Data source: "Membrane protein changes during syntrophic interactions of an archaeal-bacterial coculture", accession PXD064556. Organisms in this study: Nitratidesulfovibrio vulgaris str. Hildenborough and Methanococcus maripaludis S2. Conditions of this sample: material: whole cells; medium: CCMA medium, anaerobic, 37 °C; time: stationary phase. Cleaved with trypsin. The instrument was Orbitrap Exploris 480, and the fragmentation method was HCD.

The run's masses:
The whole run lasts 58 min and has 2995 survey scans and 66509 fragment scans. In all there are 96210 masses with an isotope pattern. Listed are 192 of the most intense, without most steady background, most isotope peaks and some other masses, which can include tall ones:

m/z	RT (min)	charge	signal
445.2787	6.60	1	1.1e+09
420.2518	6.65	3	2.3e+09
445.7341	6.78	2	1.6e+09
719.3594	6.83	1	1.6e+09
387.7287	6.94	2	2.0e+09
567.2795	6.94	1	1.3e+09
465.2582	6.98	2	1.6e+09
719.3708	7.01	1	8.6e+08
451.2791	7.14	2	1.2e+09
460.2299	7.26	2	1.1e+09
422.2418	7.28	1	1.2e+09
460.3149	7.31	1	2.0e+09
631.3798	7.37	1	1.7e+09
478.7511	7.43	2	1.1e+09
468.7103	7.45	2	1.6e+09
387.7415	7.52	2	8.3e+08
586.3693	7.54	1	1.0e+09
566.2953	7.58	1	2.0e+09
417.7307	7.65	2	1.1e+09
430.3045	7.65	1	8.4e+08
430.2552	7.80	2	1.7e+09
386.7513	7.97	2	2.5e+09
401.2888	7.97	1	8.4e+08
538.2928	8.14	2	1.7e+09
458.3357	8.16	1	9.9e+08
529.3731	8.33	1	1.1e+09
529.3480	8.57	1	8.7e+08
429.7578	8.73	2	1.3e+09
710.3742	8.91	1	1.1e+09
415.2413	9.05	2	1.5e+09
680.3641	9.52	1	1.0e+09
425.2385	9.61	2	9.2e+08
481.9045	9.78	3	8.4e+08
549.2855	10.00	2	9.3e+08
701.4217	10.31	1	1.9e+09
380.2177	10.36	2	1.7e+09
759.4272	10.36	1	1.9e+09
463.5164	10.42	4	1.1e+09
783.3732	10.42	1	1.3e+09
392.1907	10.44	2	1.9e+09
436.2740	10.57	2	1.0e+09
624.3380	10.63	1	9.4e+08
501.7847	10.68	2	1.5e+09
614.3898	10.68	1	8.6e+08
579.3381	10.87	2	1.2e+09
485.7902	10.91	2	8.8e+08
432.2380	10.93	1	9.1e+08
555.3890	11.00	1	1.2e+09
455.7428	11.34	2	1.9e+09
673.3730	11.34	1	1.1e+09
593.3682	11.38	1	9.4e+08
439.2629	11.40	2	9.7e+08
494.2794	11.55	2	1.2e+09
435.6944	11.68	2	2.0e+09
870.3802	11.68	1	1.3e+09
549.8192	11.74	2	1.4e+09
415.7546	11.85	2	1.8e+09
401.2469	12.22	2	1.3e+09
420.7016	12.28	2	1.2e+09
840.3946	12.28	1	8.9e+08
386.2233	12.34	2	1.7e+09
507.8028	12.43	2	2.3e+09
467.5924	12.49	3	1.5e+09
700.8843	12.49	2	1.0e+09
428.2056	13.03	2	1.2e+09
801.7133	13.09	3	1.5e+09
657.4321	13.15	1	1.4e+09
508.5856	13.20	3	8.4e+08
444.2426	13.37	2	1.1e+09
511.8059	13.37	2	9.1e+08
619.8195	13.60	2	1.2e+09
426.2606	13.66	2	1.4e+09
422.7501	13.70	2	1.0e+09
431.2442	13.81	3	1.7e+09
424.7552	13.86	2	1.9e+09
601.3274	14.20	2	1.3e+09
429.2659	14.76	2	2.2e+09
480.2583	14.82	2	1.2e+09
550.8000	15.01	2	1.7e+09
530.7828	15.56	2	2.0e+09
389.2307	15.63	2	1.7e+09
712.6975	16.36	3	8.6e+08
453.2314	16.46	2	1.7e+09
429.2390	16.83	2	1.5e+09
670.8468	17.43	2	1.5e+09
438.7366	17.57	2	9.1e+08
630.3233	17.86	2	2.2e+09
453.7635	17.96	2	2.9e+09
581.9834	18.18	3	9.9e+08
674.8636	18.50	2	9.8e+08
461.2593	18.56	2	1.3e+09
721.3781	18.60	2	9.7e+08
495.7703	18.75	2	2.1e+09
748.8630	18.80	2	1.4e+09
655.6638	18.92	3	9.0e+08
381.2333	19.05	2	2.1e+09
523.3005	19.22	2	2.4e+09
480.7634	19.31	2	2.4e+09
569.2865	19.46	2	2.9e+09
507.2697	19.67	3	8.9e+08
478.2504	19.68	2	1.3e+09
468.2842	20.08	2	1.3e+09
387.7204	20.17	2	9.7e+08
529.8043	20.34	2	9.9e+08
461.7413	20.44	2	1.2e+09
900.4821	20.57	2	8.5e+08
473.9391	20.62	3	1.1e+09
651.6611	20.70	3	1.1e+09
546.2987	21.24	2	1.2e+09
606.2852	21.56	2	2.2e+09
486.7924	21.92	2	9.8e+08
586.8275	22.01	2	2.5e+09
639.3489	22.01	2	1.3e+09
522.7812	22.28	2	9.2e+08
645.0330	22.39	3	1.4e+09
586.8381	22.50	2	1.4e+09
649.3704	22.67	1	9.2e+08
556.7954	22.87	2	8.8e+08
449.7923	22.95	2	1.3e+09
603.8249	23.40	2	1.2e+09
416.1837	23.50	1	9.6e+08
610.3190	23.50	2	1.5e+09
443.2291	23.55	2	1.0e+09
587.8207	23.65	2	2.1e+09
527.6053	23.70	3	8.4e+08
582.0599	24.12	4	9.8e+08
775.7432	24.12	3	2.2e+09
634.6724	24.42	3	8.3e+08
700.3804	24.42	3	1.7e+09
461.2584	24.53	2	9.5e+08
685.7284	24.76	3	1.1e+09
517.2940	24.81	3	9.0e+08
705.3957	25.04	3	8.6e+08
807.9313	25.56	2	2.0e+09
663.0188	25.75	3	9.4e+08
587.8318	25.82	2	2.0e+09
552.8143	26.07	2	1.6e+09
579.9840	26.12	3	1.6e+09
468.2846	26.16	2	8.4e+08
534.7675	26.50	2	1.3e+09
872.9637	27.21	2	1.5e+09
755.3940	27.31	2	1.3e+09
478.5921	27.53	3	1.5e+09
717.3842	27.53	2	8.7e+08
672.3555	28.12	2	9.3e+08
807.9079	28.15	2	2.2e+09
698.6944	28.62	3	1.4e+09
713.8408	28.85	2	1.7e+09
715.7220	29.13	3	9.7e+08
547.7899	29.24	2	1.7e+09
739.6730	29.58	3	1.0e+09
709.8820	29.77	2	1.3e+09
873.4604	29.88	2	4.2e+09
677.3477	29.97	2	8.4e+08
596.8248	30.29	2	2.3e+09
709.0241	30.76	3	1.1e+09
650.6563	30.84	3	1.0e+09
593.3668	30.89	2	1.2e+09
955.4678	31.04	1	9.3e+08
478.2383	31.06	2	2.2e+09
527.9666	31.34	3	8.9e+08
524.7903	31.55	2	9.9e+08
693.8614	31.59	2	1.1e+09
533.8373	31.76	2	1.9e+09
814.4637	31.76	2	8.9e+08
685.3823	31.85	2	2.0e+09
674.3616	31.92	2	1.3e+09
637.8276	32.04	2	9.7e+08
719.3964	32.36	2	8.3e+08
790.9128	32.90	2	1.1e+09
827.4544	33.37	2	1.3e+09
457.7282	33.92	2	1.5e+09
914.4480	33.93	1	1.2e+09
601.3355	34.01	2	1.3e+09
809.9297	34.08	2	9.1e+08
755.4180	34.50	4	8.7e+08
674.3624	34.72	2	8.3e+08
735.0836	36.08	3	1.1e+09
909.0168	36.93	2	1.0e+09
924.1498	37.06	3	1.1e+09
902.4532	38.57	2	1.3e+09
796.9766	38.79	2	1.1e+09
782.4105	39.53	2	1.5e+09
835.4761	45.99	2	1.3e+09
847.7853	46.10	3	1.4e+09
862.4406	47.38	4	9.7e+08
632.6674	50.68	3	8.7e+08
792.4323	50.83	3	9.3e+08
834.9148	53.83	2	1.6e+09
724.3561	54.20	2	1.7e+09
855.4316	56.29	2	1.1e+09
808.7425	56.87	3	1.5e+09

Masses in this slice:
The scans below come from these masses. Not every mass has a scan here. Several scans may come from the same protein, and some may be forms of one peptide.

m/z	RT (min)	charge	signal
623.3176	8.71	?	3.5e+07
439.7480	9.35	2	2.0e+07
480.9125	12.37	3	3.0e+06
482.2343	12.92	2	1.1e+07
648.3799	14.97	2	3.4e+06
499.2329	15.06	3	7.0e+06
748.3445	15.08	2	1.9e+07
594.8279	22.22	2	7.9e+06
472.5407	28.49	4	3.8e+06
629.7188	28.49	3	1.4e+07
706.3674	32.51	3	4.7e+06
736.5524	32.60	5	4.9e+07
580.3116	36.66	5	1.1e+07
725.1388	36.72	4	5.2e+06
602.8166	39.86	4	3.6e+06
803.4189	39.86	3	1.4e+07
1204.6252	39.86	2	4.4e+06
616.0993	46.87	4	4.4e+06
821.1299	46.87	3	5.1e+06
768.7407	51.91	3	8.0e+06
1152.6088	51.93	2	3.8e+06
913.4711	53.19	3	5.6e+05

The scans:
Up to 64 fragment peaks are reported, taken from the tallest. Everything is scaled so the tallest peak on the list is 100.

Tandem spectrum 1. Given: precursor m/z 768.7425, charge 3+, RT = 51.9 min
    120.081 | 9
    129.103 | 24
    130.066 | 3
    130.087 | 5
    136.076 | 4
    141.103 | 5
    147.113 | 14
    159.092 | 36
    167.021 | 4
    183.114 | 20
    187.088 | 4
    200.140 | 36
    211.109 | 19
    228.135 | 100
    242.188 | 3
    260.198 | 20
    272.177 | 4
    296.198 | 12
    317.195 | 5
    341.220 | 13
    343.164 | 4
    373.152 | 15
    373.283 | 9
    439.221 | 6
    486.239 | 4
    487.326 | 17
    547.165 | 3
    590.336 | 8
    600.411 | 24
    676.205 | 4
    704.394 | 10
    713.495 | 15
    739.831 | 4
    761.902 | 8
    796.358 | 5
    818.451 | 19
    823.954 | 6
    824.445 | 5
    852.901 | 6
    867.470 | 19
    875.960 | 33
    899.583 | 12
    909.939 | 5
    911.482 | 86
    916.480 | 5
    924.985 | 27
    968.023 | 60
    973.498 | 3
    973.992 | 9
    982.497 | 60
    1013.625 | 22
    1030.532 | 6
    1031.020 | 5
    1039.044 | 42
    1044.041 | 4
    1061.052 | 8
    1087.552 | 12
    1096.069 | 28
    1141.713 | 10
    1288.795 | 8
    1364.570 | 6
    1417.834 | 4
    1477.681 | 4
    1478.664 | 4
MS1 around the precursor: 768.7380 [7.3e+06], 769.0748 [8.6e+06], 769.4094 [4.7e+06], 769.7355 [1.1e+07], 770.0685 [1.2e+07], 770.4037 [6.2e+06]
Assignments:
  147.113 y1 +K
  260.198 y2 +I
  373.283 y3 +I
  487.326 y4 +N
  600.411 y5 +L
  713.495 y6 +I
  899.583 y7 +W
  1013.625 y8 +N
  1141.713 y9 +K
  1288.795 y10 +F
  1417.834 y11 +E
  823.954 y13^2 +ND
  867.470 y14^2 +S
  924.985 y15^2 +D
  982.497 y16^2 +D
  1039.044 y17^2 +I
  1096.069 y18^2 +N
  228.135 b2 +IN
  341.220 b3 +I
  796.358 b13^2
  852.901 b14^2 +I
  129.103 y1-18
  130.087 y1-17
  242.188 y2-18
  916.480 y15-17^2
  973.498 y16-18^2
  973.992 y16-17^2
  1030.532 y17-17^2
  1087.552 y18-17^2
  211.109 b2-17
  439.221 b4-17
  200.140 a2
  343.164 internal-NID
  120.081 immonium F
  159.092 immonium W
Top hit: INIDDSNDEFKNWILNIIK (prob. 0.99)
Source protein: CutA1 divalent ion tolerance protein Related Protein (MMP1163, Q6LY30, Methanococcus maripaludis)

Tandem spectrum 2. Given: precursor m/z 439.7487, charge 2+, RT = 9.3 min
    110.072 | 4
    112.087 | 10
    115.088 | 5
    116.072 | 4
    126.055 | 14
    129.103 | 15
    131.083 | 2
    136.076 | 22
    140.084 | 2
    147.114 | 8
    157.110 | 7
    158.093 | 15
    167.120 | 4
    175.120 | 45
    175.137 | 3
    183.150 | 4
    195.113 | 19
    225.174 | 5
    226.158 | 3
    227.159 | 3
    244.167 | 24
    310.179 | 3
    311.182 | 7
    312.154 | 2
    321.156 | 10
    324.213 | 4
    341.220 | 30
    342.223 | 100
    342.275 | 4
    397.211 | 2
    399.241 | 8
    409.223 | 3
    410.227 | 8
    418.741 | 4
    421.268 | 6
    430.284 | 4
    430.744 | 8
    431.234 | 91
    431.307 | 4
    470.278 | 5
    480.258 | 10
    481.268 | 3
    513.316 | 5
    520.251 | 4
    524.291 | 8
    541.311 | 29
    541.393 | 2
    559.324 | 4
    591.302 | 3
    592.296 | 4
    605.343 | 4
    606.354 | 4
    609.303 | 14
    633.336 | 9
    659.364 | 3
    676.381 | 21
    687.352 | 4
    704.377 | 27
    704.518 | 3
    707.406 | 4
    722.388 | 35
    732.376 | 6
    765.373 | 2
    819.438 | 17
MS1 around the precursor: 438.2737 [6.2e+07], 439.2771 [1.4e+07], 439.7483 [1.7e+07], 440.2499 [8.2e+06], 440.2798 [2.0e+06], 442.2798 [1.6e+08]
Assignments:
  175.120 y1 +R
  409.223 y3 +AY
  480.258 y4 +A
  609.303 y5 +E
  722.388 y6 +L
  399.241 b3 +RLE
  470.278 b4 +A
  541.311 b5 +A
  704.377 b6 +Y
  157.110 y1-18
  158.093 y1-17
  321.156 y2-17
  591.302 y5-18
  524.291 b5-17
  687.352 b6-17
  513.316 a5
  676.381 a6
  430.744 precursor-18^2
  431.234 precursor-17^2
  112.087 immonium R-17
  136.076 immonium Y
Top hit: RLEAAYR (prob. 0.99)
Source protein: Transcriptional regulator, AraC family (DVU_2378, Q729H3, Nitratidesulfovibrio vulgaris)

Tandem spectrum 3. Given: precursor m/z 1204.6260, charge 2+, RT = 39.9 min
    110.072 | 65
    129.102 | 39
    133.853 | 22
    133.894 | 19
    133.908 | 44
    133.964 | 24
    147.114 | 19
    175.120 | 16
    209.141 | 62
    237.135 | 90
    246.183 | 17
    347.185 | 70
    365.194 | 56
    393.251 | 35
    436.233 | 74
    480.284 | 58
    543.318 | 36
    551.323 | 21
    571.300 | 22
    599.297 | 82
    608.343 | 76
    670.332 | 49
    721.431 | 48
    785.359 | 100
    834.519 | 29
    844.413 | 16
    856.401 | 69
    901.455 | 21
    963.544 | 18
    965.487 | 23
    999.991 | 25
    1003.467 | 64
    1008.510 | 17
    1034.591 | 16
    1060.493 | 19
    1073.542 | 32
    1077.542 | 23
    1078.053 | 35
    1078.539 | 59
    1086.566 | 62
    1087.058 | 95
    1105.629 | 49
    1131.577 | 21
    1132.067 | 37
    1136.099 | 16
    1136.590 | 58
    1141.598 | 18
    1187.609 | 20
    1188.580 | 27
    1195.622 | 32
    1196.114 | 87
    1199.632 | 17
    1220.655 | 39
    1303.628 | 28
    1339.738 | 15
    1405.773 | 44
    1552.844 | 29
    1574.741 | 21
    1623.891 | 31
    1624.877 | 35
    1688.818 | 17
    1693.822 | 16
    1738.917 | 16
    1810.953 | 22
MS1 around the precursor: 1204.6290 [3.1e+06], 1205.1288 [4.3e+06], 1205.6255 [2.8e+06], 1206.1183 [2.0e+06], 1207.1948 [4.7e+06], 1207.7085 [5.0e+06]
Assignments:
  147.114 y1 +K
  246.183 y2 +V
  393.251 y3 +F
  480.284 y4 +S
  551.323 y5 +A
  608.343 y6 +G
  721.431 y7 +L
  834.519 y8 +I
  963.544 y9 +E
  1034.591 y10 +A
  1105.629 y11 +A
  1220.655 y12 +D
  1405.773 y14 +GK
  1552.844 y15 +F
  1623.891 y16 +A
  1738.917 y17 +D
  1086.566 y21^2
  1136.099 y22^2 +V
  237.135 b2 +HV
  365.194 b3 +Q
  436.233 b4 +A
  599.297 b5 +Y
  670.332 b6 +A
  785.359 b7 +D
  856.401 b8 +A
  1003.467 b9 +F
  1060.493 b10 +G
  1188.580 b11 +K
  1303.628 b12 +D
  1574.741 b15 +AAE
  844.413 b16^2 +I
  1008.510 b20^2
  1131.577 b22^2 +FV
  129.102 y1-18
  1077.542 y21-18^2
  1078.053 y21-17^2
  347.185 b3-18
  999.991 b20-17^2
  209.141 a2
  571.300 a5
  1195.622 precursor-18^2
  1196.114 precursor-17^2
  110.072 immonium H
  1087.058 y21^2 13C
Top hit: HVQAYADAFGKDAAEILGASFVK (prob. 0.99)
Source protein: Glutamate synthase alpha subunit C-terminal domain-containing protein (DVU_1821, Q72B18, Nitratidesulfovibrio vulgaris)

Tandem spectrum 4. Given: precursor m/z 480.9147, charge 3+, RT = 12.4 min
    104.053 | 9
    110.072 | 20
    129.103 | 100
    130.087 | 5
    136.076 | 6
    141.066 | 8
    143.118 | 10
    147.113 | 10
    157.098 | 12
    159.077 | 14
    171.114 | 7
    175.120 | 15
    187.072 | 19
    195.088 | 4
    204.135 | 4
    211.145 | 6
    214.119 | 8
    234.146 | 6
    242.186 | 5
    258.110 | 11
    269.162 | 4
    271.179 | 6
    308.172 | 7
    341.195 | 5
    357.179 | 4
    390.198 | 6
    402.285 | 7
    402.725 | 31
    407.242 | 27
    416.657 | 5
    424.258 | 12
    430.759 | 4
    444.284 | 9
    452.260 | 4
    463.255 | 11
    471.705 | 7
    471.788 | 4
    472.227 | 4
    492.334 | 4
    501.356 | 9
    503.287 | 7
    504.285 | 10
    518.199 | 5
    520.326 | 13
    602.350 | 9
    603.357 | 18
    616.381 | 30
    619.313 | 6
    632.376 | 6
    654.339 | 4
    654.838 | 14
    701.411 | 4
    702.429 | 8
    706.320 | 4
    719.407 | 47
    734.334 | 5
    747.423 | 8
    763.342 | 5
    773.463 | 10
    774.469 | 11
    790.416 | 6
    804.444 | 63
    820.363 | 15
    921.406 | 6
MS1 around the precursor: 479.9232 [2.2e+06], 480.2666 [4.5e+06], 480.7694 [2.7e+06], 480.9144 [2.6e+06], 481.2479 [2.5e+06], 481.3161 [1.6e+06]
Assignments:
  147.113 y1 +K
  204.135 y2 +G
  341.195 y3 +H
  706.320 y6 +SDY
  763.342 y7 +G
  820.363 y8 +G
  921.406 y9 +T
  195.088 b2 +HG
  308.172 b3 +L
  407.242 b4 +V
  520.326 b5 +L
  129.103 y1-18
  130.087 y1-17
  804.444 b9-18
  402.725 b9-18^2
  492.334 a5
  110.072 immonium H
  136.076 immonium Y
Top hit: HGLVLTGGSDYHGK (prob. 0.99)
Source protein: PHP domain protein (DVU_0655, Q72EC3, Nitratidesulfovibrio vulgaris)

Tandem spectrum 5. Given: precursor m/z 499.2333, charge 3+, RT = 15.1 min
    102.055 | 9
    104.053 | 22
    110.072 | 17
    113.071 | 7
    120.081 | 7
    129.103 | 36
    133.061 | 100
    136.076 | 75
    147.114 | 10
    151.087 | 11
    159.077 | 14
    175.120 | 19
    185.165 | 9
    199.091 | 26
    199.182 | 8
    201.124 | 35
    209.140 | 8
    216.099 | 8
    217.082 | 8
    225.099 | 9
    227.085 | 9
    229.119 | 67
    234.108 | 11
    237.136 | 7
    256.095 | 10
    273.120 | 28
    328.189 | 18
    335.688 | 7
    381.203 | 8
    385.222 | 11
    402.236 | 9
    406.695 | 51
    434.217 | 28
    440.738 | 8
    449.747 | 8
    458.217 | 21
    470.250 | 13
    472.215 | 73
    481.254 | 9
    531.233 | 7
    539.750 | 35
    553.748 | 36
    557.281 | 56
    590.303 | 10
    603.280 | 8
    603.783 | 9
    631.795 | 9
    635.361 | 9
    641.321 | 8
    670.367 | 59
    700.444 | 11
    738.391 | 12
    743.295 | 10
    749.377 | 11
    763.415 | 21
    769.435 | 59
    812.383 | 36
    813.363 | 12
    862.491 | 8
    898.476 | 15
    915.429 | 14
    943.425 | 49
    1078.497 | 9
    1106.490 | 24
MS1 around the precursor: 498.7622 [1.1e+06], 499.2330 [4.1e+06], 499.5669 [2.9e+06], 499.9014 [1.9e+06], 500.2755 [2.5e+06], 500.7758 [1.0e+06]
Assignments:
  133.061 y1 +N
  234.108 y2 +T
  225.099 b2 +SH
  381.203 b3 +R
  641.321 b5 +PY
  812.383 b7 +GN
  406.695 b7^2
  943.425 b8 +M
  472.215 b8^2
  1106.490 b9 +Y
  553.748 b9^2
  603.280 b10^2 +V
  631.795 b11^2 +G
  216.099 y2-18
  217.082 y2-17
  273.120 y3-18
  915.429 a8
  1078.497 a9
  159.077 internal-GT
  104.053 immonium M
  110.072 immonium H
  136.076 immonium Y
  603.783 b10^2 13C
Top hit: SHRPYGNMYVGTN (prob. 0.99)
Source protein: Glutamate synthase alpha subunit C-terminal domain-containing protein (DVU_1821, Q72B18, Nitratidesulfovibrio vulgaris)

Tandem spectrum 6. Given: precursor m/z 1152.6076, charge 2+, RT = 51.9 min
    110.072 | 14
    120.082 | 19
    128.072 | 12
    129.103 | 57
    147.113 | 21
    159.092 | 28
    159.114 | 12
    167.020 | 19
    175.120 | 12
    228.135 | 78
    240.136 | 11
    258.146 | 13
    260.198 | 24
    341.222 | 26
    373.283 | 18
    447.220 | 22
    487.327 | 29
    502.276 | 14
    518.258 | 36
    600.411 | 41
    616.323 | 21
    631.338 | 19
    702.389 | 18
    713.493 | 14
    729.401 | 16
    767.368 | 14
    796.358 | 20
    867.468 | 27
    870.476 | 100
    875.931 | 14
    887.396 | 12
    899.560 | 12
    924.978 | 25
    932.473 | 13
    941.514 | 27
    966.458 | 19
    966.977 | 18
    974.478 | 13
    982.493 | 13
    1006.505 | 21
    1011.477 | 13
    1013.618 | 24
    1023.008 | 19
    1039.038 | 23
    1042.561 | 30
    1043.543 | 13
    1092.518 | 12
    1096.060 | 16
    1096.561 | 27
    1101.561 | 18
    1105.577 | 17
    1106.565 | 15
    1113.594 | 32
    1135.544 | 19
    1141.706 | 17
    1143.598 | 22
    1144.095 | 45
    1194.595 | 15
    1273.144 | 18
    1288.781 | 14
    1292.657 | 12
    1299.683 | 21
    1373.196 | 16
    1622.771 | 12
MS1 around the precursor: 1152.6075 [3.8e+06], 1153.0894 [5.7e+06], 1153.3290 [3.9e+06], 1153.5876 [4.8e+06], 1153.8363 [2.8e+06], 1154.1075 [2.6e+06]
Same neutral mass as scan 1, in a different charge state and at about the same time. Recurring here: scan 1's y8, y9, y10, y14^2, y15^2, y16^2, y17^2 and y18^2.
Assignments:
  147.113 y1 +K
  260.198 y2 +I
  373.283 y3 +I
  487.327 y4 +N
  600.411 y5 +L
  713.493 y6 +I
  1013.618 y8 +NW
  1141.706 y9 +K
  1288.781 y10 +F
  867.468 y14^2
  924.978 y15^2 +D
  982.493 y16^2 +D
  1039.038 y17^2 +I
  1096.060 y18^2 +N
  228.135 b2 +IN
  341.222 b3 +I
  796.358 b13^2
  966.458 b16^2 +ILN
  1023.008 b17^2 +I
  129.103 y1-18
  1143.598 precursor-18^2
  1144.095 precursor-17^2
  120.082 immonium F
  159.092 immonium W
  1096.561 y18^2 13C
Top hit: INIDDSNDEFKNWILNIIK (prob. 0.99)
Source protein: CutA1 divalent ion tolerance protein Related Protein (MMP1163, Q6LY30, Methanococcus maripaludis)

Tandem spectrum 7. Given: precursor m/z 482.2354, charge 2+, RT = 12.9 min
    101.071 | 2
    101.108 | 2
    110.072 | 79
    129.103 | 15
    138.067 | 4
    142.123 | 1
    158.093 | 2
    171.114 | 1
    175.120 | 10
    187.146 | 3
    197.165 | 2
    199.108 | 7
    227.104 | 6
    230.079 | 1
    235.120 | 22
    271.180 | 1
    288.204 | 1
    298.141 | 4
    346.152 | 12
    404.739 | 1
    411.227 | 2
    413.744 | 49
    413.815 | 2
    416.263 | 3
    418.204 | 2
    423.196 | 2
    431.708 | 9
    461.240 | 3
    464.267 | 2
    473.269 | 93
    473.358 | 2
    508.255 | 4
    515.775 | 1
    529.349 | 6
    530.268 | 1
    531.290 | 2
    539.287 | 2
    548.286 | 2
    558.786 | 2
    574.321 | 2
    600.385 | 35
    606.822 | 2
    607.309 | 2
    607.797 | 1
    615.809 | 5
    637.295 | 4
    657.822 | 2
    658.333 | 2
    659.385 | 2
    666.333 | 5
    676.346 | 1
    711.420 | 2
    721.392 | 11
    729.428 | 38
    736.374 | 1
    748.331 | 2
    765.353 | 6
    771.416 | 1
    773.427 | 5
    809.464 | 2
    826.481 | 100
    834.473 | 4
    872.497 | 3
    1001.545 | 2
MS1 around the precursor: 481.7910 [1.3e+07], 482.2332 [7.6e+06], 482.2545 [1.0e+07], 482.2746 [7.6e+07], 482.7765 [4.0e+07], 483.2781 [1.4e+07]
Assignments:
  175.120 y1 +R
  508.255 y4 +AFD
  637.295 y5 +E
  765.353 y6 +Q
  431.708 y7^2 +P
  199.108 b2 +TP
  158.093 y1-17
  748.331 y6-17
  423.196 y7-17^2
  171.114 a2
  101.071 immonium Q
Top hit: TPQEAFDR (prob. 0.90)
Source protein: PHP domain protein (DVU_0655, Q72EC3, Nitratidesulfovibrio vulgaris)
Another precursor seems to contribute: KIFLGQEK [z=2] - y4 461.240, y5 574.321, y6 721.392, y7 834.473

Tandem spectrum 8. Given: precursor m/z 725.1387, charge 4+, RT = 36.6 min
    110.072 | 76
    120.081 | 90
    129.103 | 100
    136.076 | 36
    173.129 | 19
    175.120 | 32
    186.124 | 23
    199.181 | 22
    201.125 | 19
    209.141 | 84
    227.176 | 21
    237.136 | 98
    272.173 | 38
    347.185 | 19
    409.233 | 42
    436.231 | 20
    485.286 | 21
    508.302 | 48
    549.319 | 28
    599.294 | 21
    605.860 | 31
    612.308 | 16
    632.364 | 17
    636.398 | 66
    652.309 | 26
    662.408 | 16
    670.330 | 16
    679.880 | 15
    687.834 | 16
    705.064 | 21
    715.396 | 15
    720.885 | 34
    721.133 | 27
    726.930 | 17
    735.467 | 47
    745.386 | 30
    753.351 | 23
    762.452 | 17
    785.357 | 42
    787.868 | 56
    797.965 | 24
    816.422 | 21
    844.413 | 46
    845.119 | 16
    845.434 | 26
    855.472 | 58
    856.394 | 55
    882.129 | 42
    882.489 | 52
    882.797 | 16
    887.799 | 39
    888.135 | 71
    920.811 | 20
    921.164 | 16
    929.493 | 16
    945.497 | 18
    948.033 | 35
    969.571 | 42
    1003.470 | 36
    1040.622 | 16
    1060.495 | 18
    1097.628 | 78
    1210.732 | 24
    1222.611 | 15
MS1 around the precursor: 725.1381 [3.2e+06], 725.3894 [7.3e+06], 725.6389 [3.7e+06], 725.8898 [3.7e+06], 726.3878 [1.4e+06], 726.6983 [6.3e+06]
Compared with scan 3, this peptide measures about 489.29 Da heavier. Shared peaks include scan 3's b4, b5, b6, b7, b8, b9, b10 and b16^2. Moved by the same mass: scan 3's y1 to 636.398 (y5 here), y2 to 735.467 (y6 here), y4 to 969.571 (y8 here), y5 to 1040.622 (y9 here), y6 to 1097.628 (y10 here).
Assignments:
  175.120 y1 +R
  272.173 y2 +P
  409.233 y3 +H
  508.302 y4 +V
  636.398 y5 +K
  735.467 y6 +V
  969.571 y8 +SF
  485.286 y8^2
  1040.622 y9 +A
  1097.628 y10 +G
  549.319 y10^2
  1210.732 y11 +L
  605.860 y11^2
  662.408 y12^2 +I
  726.930 y13^2 +E
  762.452 y14^2 +A
  797.965 y15^2 +A
  855.472 y16^2 +D
  948.033 y18^2 +GK
  632.364 y18^3
  705.064 y20^3 +AF
  845.119 y24^3
  887.799 y25^3 +Q
  920.811 y26^3 +V
  237.136 b2 +HV
  436.231 b4 +QA
  599.294 b5 +Y
  670.330 b6 +A
  785.357 b7 +D
  856.394 b8 +A
  1003.470 b9 +F
  1060.495 b10 +G
  652.309 b12^2 +KD
  687.834 b13^2 +A
  787.868 b15^2 +AE
  844.413 b16^2 +I
  347.185 b3-18
  209.141 a2
  720.885 precursor-17^4
  186.124 internal-GK
  199.181 internal-IL-28
  227.176 internal-IL
  110.072 immonium H
  120.081 immonium F
  136.076 immonium Y
  721.133 precursor-17^4 13C
  888.135 y25^3 13C
Top hit: HVQAYADAFGKDAAEILGASFVKVHPR (prob. 0.99)
Source protein: Glutamate synthase alpha subunit C-terminal domain-containing protein (DVU_1821, Q72B18, Nitratidesulfovibrio vulgaris)

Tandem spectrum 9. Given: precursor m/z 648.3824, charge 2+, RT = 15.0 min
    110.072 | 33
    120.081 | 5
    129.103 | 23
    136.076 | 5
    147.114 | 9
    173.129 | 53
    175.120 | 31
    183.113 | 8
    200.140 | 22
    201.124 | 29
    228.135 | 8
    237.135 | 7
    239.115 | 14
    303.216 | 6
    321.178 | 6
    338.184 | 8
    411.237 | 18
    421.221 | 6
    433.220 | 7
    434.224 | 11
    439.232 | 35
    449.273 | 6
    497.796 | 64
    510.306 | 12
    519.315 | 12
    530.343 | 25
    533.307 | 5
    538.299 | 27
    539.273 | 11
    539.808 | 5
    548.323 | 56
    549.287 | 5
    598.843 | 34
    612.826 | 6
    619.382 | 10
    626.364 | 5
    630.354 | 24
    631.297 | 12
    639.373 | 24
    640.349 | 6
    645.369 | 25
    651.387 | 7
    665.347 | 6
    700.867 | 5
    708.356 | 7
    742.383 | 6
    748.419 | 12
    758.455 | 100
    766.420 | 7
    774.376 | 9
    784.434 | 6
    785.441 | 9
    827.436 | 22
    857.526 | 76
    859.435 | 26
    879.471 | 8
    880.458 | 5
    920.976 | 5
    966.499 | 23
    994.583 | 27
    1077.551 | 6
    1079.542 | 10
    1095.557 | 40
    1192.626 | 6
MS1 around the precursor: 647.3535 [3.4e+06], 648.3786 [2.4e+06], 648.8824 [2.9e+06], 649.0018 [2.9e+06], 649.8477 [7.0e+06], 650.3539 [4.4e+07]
Assignments:
  175.120 y1 +R
  303.216 y2 +K
  530.343 y4 +NL
  645.369 y5 +D
  758.455 y6 +L
  857.526 y7 +V
  994.583 y8 +H
  497.796 y8^2
  548.323 y9^2 +T
  598.843 y10^2 +T
  201.124 b2 +VT
  439.232 b4 +TH
  538.299 b5 +V
  651.387 b6 +L
  766.420 b7 +D
  880.458 b8 +N
  539.808 y9-17^2
  183.113 b2-18
  421.221 b4-18
  173.129 a2
  411.237 a4
  510.306 a5
  639.373 precursor-18^2
  200.140 internal-NL-28
  228.135 internal-NL
  237.135 internal-HV
  239.115 internal-TH
  338.184 internal-THV
  110.072 immonium H
Top hit: VTTHVLDNLKR (prob. 0.99)
Source protein: PHP domain protein (DVU_0655, Q72EC3, Nitratidesulfovibrio vulgaris)
Another precursor seems to contribute: SIESMEGLKSSK [z=2] - y1 147.114, y3 321.178, y4 449.273, y6 619.382, y7 748.419, y9 966.499

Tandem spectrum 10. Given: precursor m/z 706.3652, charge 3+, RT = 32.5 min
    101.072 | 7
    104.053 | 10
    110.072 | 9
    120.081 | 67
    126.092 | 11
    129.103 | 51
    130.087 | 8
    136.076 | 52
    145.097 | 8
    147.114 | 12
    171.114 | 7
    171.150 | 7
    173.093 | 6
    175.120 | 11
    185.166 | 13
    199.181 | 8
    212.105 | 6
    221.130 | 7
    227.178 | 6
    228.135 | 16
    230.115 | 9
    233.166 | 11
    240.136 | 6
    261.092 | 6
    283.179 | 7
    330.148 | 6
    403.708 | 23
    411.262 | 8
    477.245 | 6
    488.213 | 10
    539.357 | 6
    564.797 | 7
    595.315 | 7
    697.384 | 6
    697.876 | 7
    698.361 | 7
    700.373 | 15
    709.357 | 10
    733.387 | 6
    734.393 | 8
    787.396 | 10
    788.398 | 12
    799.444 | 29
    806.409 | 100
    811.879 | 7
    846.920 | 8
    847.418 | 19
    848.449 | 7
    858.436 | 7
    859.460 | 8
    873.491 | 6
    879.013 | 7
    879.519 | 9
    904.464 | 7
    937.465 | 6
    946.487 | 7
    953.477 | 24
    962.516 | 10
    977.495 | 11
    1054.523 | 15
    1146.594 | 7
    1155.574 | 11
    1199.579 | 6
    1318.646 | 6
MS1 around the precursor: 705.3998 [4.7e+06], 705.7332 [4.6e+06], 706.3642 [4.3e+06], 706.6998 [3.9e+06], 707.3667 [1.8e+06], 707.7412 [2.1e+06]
Assignments:
  147.114 y1 +K
  595.315 y5
  709.357 y6 +N
  806.409 y7 +P
  403.708 y7^2
  953.477 y8 +F
  477.245 y8^2
  1054.523 y9 +T
  1155.574 y10 +T
  1318.646 y11 +Y
  261.092 b2 +ME
  700.373 b6
  799.444 b7 +V
  962.516 b8 +Y
  129.103 y1-18
  130.087 y1-17
  788.398 y7-18
  1146.594 b10-18
  145.097 internal-TA-28
  173.093 internal-TA
  212.105 internal-PN
  411.262 internal-PTLV
  488.213 internal-PNFE
  104.053 immonium M
  120.081 immonium F
  136.076 immonium Y
Top hit: MEKPTLVYTTFPNFETAK (prob. 0.99)
Source protein: CutA1 divalent ion tolerance protein Related Protein (MMP1163, Q6LY30, Methanococcus maripaludis)

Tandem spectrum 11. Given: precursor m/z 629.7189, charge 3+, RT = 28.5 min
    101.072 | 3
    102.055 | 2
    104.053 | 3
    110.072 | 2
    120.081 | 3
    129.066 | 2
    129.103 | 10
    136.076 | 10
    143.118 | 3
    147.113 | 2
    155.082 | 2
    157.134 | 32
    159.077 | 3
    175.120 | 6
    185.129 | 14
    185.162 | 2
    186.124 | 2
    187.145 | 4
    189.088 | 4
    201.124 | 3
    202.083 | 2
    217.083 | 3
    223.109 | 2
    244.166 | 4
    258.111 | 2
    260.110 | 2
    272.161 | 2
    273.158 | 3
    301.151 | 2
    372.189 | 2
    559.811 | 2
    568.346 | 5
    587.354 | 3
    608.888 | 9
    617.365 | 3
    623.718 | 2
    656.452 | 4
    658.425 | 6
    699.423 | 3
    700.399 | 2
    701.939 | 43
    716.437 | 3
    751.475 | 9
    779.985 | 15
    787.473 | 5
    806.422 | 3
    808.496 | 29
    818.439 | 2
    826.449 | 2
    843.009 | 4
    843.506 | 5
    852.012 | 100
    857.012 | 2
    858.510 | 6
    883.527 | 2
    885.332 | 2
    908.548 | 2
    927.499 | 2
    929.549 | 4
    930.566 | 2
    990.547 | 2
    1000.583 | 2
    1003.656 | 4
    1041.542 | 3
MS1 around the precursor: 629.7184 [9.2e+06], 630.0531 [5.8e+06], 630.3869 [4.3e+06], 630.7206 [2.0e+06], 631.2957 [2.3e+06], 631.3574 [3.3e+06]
Assignments:
  175.120 y1 +R
  656.452 y6
  1003.656 y9 +PHI
  608.888 y11^2 +GR
  658.425 y12^2 +V
  701.939 y13^2 +S
  751.475 y14^2 +V
  779.985 y15^2 +G
  808.496 y16^2 +G
  852.012 y17^2 +S
  568.346 y17^3
  908.548 y18^2 +L
  185.129 b2 +AL
  272.161 b3 +S
  559.811 b12^2
  857.012 b18^2
  843.009 y17-18^2
  843.506 y17-17^2
  157.134 a2
  244.166 a3
  623.718 precursor-18^3
  201.124 internal-LS
  202.083 internal-SGG
  301.151 internal-SGGV
  110.072 immonium H
Top hit: ALSGGVSVGRPHIALALLR (prob. 0.99)
Source protein: PHP domain protein (DVU_0655, Q72EC3, Nitratidesulfovibrio vulgaris)
Another precursor seems to contribute: GAEAAAAVLETVR [z=2] - b2 129.066, b3 258.111, y5 617.365, y6 716.437, y7 787.473, y8 858.510, y9 929.549, y10 1000.583

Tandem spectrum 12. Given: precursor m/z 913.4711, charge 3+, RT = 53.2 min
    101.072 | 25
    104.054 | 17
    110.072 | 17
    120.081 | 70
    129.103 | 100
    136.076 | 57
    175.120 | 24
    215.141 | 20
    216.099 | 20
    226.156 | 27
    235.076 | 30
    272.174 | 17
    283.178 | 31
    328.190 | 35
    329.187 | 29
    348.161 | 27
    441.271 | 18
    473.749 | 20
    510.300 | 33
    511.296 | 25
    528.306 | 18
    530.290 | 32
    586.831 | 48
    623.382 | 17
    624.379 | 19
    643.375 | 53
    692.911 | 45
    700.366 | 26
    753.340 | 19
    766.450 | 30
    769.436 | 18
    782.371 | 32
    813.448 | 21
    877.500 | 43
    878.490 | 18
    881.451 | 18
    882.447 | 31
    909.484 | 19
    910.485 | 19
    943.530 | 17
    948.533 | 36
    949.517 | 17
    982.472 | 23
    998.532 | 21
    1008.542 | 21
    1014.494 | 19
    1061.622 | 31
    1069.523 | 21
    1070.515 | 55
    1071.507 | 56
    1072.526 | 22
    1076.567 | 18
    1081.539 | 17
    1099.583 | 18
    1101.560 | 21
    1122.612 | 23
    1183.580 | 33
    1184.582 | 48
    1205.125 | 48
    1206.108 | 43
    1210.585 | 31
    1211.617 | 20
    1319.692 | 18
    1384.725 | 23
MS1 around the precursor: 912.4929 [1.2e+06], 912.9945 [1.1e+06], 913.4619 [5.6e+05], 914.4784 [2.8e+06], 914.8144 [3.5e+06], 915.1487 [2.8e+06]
Assignments: no ion series assigned
Top hit: unassigned

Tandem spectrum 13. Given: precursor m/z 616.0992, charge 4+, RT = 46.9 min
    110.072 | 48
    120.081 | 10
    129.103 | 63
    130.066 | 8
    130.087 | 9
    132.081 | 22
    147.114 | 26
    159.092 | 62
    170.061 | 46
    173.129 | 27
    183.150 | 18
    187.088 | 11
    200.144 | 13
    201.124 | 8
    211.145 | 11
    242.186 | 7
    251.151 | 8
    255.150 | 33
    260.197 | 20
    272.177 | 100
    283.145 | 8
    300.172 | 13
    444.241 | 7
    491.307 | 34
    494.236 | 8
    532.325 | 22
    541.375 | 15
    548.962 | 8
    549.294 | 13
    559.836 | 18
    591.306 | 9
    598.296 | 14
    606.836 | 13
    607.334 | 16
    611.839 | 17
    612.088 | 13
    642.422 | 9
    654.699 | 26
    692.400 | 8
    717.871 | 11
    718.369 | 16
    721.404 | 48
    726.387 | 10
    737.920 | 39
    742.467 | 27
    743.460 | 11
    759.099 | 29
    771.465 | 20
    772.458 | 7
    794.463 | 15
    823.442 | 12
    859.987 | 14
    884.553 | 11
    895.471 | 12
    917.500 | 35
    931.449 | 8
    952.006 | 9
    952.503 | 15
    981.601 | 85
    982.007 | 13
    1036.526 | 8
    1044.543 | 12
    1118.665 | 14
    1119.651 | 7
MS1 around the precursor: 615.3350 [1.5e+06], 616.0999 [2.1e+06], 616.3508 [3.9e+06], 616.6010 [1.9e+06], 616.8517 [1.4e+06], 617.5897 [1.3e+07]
Assignments:
  147.114 y1 +K
  260.197 y2 +L
  541.375 y5 +PAI
  642.422 y6 +T
  771.465 y7 +E
  884.553 y8 +L
  981.601 y9 +P
  491.307 y9^2
  1118.665 y10 +H
  559.836 y10^2
  737.920 y13^2 +NEI
  794.463 y14^2 +I
  859.987 y15^2 +M
  917.500 y16^2 +D
  654.699 y17^3 +K
  692.400 y18^3 +L
  721.404 y19^3 +S
  759.099 y20^3 +I
  300.172 b2 +WI
  129.103 y1-18
  130.087 y1-17
  242.186 y2-18
  726.387 b6-17
  952.006 b16-18^2
  1036.526 b18-17^2
  272.177 a2
  611.839 precursor-17^4
  173.129 internal-IS-28
  183.150 internal-PL-28
  201.124 internal-IS
  211.145 internal-PL
  251.151 internal-IH
  494.236 internal-NEIH
  110.072 immonium H
  159.092 immonium W
  612.088 precursor-17^4 13C
  952.503 b16-18^2 13C
Top hit: WISLKDMINEIHPLETPAILK (prob. 0.99)
Source protein: CutA1 divalent ion tolerance protein Related Protein (MMP1163, Q6LY30, Methanococcus maripaludis)

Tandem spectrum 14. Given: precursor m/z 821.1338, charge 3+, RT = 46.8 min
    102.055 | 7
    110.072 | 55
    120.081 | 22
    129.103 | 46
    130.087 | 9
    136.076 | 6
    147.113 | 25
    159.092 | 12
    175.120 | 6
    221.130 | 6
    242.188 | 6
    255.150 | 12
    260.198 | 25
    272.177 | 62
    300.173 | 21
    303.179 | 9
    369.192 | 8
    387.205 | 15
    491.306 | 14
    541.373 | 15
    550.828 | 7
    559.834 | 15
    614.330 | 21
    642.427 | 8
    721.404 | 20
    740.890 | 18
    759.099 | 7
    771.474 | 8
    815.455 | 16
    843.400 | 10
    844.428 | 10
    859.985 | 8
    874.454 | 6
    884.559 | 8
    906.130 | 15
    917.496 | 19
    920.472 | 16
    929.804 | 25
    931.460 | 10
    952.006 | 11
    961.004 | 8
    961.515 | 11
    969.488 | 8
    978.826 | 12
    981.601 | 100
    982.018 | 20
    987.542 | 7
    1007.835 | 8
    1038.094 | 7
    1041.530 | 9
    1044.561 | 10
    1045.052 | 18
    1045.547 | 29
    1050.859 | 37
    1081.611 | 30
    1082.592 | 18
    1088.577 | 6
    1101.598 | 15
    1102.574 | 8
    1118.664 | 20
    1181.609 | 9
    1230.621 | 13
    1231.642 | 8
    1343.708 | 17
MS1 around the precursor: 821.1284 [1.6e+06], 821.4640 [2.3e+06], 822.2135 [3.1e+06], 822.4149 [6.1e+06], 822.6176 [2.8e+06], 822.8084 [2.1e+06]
Same neutral mass as scan 13, in a different charge state and at about the same time. Shared peaks include scan 13's y9, y9^2, y10, y10^2, y15^2, y16^2, y19^3 and y20^3.
Assignments:
  147.113 y1 +K
  260.198 y2 +L
  541.373 y5 +PAI
  642.427 y6 +T
  771.474 y7 +E
  884.559 y8 +L
  981.601 y9 +P
  491.306 y9^2
  1118.664 y10 +H
  559.834 y10^2
  859.985 y15^2
  917.496 y16^2 +D
  1038.094 y18^2 +LK
  1081.611 y19^2 +S
  721.404 y19^3
  759.099 y20^3 +I
  300.173 b2 +WI
  387.205 b3 +S
  874.454 b7
  987.542 b8 +I
  1101.598 b9 +N
  1230.621 b10 +E
  1343.708 b11 +I
  740.890 b12^2 +H
  961.004 b16^2
  1045.052 b18^2 +PA
  129.103 y1-18
  130.087 y1-17
  242.188 y2-18
  550.828 y10-18^2
  369.192 b3-18
  952.006 b16-18^2
  272.177 a2
  815.455 precursor-17^3
  102.055 immonium E
  110.072 immonium H
  159.092 immonium W
  1045.547 b18^2 13C
Top hit: WISLKDMINEIHPLETPAILK (prob. 0.90)
Source protein: CutA1 divalent ion tolerance protein Related Protein (MMP1163, Q6LY30, Methanococcus maripaludis)

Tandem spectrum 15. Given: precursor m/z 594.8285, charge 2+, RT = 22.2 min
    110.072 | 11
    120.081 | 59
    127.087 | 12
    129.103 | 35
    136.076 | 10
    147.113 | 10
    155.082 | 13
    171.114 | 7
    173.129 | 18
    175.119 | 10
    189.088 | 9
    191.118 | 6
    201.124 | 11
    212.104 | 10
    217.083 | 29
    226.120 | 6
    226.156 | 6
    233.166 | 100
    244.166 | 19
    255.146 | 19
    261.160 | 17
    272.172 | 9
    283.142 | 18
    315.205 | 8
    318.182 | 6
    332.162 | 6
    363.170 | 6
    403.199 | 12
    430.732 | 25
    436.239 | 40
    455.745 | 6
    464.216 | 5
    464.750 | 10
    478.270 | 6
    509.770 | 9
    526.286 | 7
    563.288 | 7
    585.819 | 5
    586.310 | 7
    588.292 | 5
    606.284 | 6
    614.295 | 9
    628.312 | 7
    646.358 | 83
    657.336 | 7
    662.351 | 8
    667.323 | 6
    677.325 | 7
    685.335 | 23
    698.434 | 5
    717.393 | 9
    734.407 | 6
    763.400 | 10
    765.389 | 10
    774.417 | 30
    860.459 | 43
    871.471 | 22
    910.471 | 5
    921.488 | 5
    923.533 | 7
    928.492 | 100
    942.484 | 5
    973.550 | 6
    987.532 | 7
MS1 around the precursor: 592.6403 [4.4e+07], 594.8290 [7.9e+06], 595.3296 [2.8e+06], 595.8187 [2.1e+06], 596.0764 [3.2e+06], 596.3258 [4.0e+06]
Assignments:
  147.113 y1 +K
  244.166 y2 +P
  315.205 y3 +A
  478.270 y4 +Y
  646.358 y6 +PA
  717.393 y7 +A
  774.417 y8 +G
  871.471 y9 +P
  436.239 y9^2
  928.492 y10 +G
  464.750 y10^2
  261.160 b2 +FI
  318.182 b3 +G
  129.103 y1-18
  226.156 y2-18
  233.166 a2
  585.819 precursor-18^2
  586.310 precursor-17^2
  127.087 internal-GP-28
  155.082 internal-GP
  171.114 internal-IG
  212.104 internal-GPG
  226.120 internal-PGA
  283.142 internal-GPGA
  332.162 internal-PAY
  403.199 internal-APAY
  120.081 immonium F
  136.076 immonium Y
Top hit: FIGPGAPAYAPK (prob. 0.99)
Source protein: PHP domain protein (DVU_0655, Q72EC3, Nitratidesulfovibrio vulgaris)

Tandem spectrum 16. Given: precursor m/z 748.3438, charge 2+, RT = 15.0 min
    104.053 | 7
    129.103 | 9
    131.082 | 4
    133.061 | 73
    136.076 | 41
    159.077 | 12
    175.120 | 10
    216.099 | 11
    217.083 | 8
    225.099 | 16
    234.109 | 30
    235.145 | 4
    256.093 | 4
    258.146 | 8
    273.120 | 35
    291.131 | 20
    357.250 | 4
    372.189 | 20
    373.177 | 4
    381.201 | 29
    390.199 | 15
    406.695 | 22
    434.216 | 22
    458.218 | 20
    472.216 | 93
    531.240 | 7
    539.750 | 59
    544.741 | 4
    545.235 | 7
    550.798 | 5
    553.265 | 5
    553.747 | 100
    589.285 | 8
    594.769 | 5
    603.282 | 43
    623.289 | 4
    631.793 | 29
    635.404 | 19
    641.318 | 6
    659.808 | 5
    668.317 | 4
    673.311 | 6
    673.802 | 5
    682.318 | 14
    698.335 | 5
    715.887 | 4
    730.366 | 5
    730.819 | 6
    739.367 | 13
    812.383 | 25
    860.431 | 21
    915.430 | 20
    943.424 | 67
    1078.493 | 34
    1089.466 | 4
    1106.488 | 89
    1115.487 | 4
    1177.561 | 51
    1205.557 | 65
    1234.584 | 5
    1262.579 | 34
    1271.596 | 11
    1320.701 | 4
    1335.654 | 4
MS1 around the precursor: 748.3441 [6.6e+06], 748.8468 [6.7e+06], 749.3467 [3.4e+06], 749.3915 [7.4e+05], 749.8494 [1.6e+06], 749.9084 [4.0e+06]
Same neutral mass as scan 5, at another charge and at about the same time. Recurring here: scan 5's b8, b8^2, b9, b9^2, b10^2, b11^2, y1 and y2.
Assignments:
  133.061 y1 +N
  234.109 y2 +T
  291.131 y3 +G
  390.199 y4 +V
  553.265 y5 +Y
  1115.487 y10
  1271.596 y11 +R
  225.099 b2 +SH
  381.201 b3 +R
  641.318 b5 +PY
  698.335 b6 +G
  812.383 b7 +N
  406.695 b7^2
  943.424 b8 +M
  472.216 b8^2
  1106.488 b9 +Y
  553.747 b9^2
  1205.557 b10 +V
  603.282 b10^2
  1262.579 b11 +G
  631.793 b11^2
  682.318 b12^2 +T
  216.099 y2-18
  217.083 y2-17
  273.120 y3-18
  372.189 y4-18
  373.177 y4-17
  1089.466 b9-17
  544.741 b9-18^2
  545.235 b9-17^2
  594.769 b10-17^2
  673.311 b12-18^2
  673.802 b12-17^2
  915.430 a8
  1078.493 a9
  1177.561 a10
  1234.584 a11
  131.082 internal-GT-28
  159.077 internal-GT
  258.146 internal-VGT
  104.053 immonium M
  136.076 immonium Y
Top hit: SHRPYGNMYVGTN (prob. 0.99)
Source protein: Glutamate synthase alpha subunit C-terminal domain-containing protein (DVU_1821, Q72B18, Nitratidesulfovibrio vulgaris)

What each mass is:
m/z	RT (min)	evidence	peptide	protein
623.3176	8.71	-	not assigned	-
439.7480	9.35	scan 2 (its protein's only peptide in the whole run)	RLEAAYR	Transcriptional regulator, AraC family (Q729H3) (rests on one peptide)
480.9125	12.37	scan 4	HGLVLTGGSDYHGK	PHP domain protein (Q72EC3)
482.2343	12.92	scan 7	TPQEAFDR	PHP domain protein (Q72EC3)
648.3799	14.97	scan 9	VTTHVLDNLKR	PHP domain protein (Q72EC3)
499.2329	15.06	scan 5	SHRPYGNMYVGTN	Glutamate synthase alpha subunit C-terminal domain-containing protein (Q72B18)
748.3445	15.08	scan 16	SHRPYGNMYVGTN	Glutamate synthase alpha subunit C-terminal domain-containing protein (Q72B18)
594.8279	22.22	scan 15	FIGPGAPAYAPK	PHP domain protein (Q72EC3)
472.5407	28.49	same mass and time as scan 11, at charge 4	ALSGGVSVGRPHIALALLR	PHP domain protein (Q72EC3)
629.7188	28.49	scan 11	ALSGGVSVGRPHIALALLR	PHP domain protein (Q72EC3)
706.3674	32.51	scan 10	MEKPTLVYTTFPNFETAK	CutA1 divalent ion tolerance protein Related Protein (Q6LY30)
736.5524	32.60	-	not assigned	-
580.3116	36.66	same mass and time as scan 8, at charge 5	HVQAYADAFGKDAAEILGASFVKVHPR	Glutamate synthase alpha subunit C-terminal domain-containing protein (Q72B18)
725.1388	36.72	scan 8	HVQAYADAFGKDAAEILGASFVKVHPR	Glutamate synthase alpha subunit C-terminal domain-containing protein (Q72B18)
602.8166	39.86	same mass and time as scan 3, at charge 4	HVQAYADAFGKDAAEILGASFVK	Glutamate synthase alpha subunit C-terminal domain-containing protein (Q72B18)
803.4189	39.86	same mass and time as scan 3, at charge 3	HVQAYADAFGKDAAEILGASFVK	Glutamate synthase alpha subunit C-terminal domain-containing protein (Q72B18)
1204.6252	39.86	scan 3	HVQAYADAFGKDAAEILGASFVK	Glutamate synthase alpha subunit C-terminal domain-containing protein (Q72B18)
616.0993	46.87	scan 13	WISLKDMINEIHPLETPAILK	CutA1 divalent ion tolerance protein Related Protein (Q6LY30)
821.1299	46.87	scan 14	WISLKDMINEIHPLETPAILK	CutA1 divalent ion tolerance protein Related Protein (Q6LY30)
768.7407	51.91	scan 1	INIDDSNDEFKNWILNIIK	CutA1 divalent ion tolerance protein Related Protein (Q6LY30)
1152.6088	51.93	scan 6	INIDDSNDEFKNWILNIIK	CutA1 divalent ion tolerance protein Related Protein (Q6LY30)
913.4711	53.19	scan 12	not assigned	-

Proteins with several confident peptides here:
- Scans 1, 6, 10, 13 and 14: 3 peptides of CutA1 divalent ion tolerance protein Related Protein (MMP1163, Q6LY30, Methanococcus maripaludis). These scans cover residues 1-18 and 65-104 of its 104 residues.
- Scans 3, 5, 8 and 16: 3 peptides of Glutamate synthase alpha subunit C-terminal domain-containing protein (DVU_1821, Q72B18, Nitratidesulfovibrio vulgaris). These scans cover residues 212-251 of its 251 residues.
- Scans 4, 7, 9, 11 and 15: 5 peptides of PHP domain protein (DVU_0655, Q72EC3, Nitratidesulfovibrio vulgaris). These scans cover residues 126-144, 150-169, 240-253 and 269-279 of its 288 residues.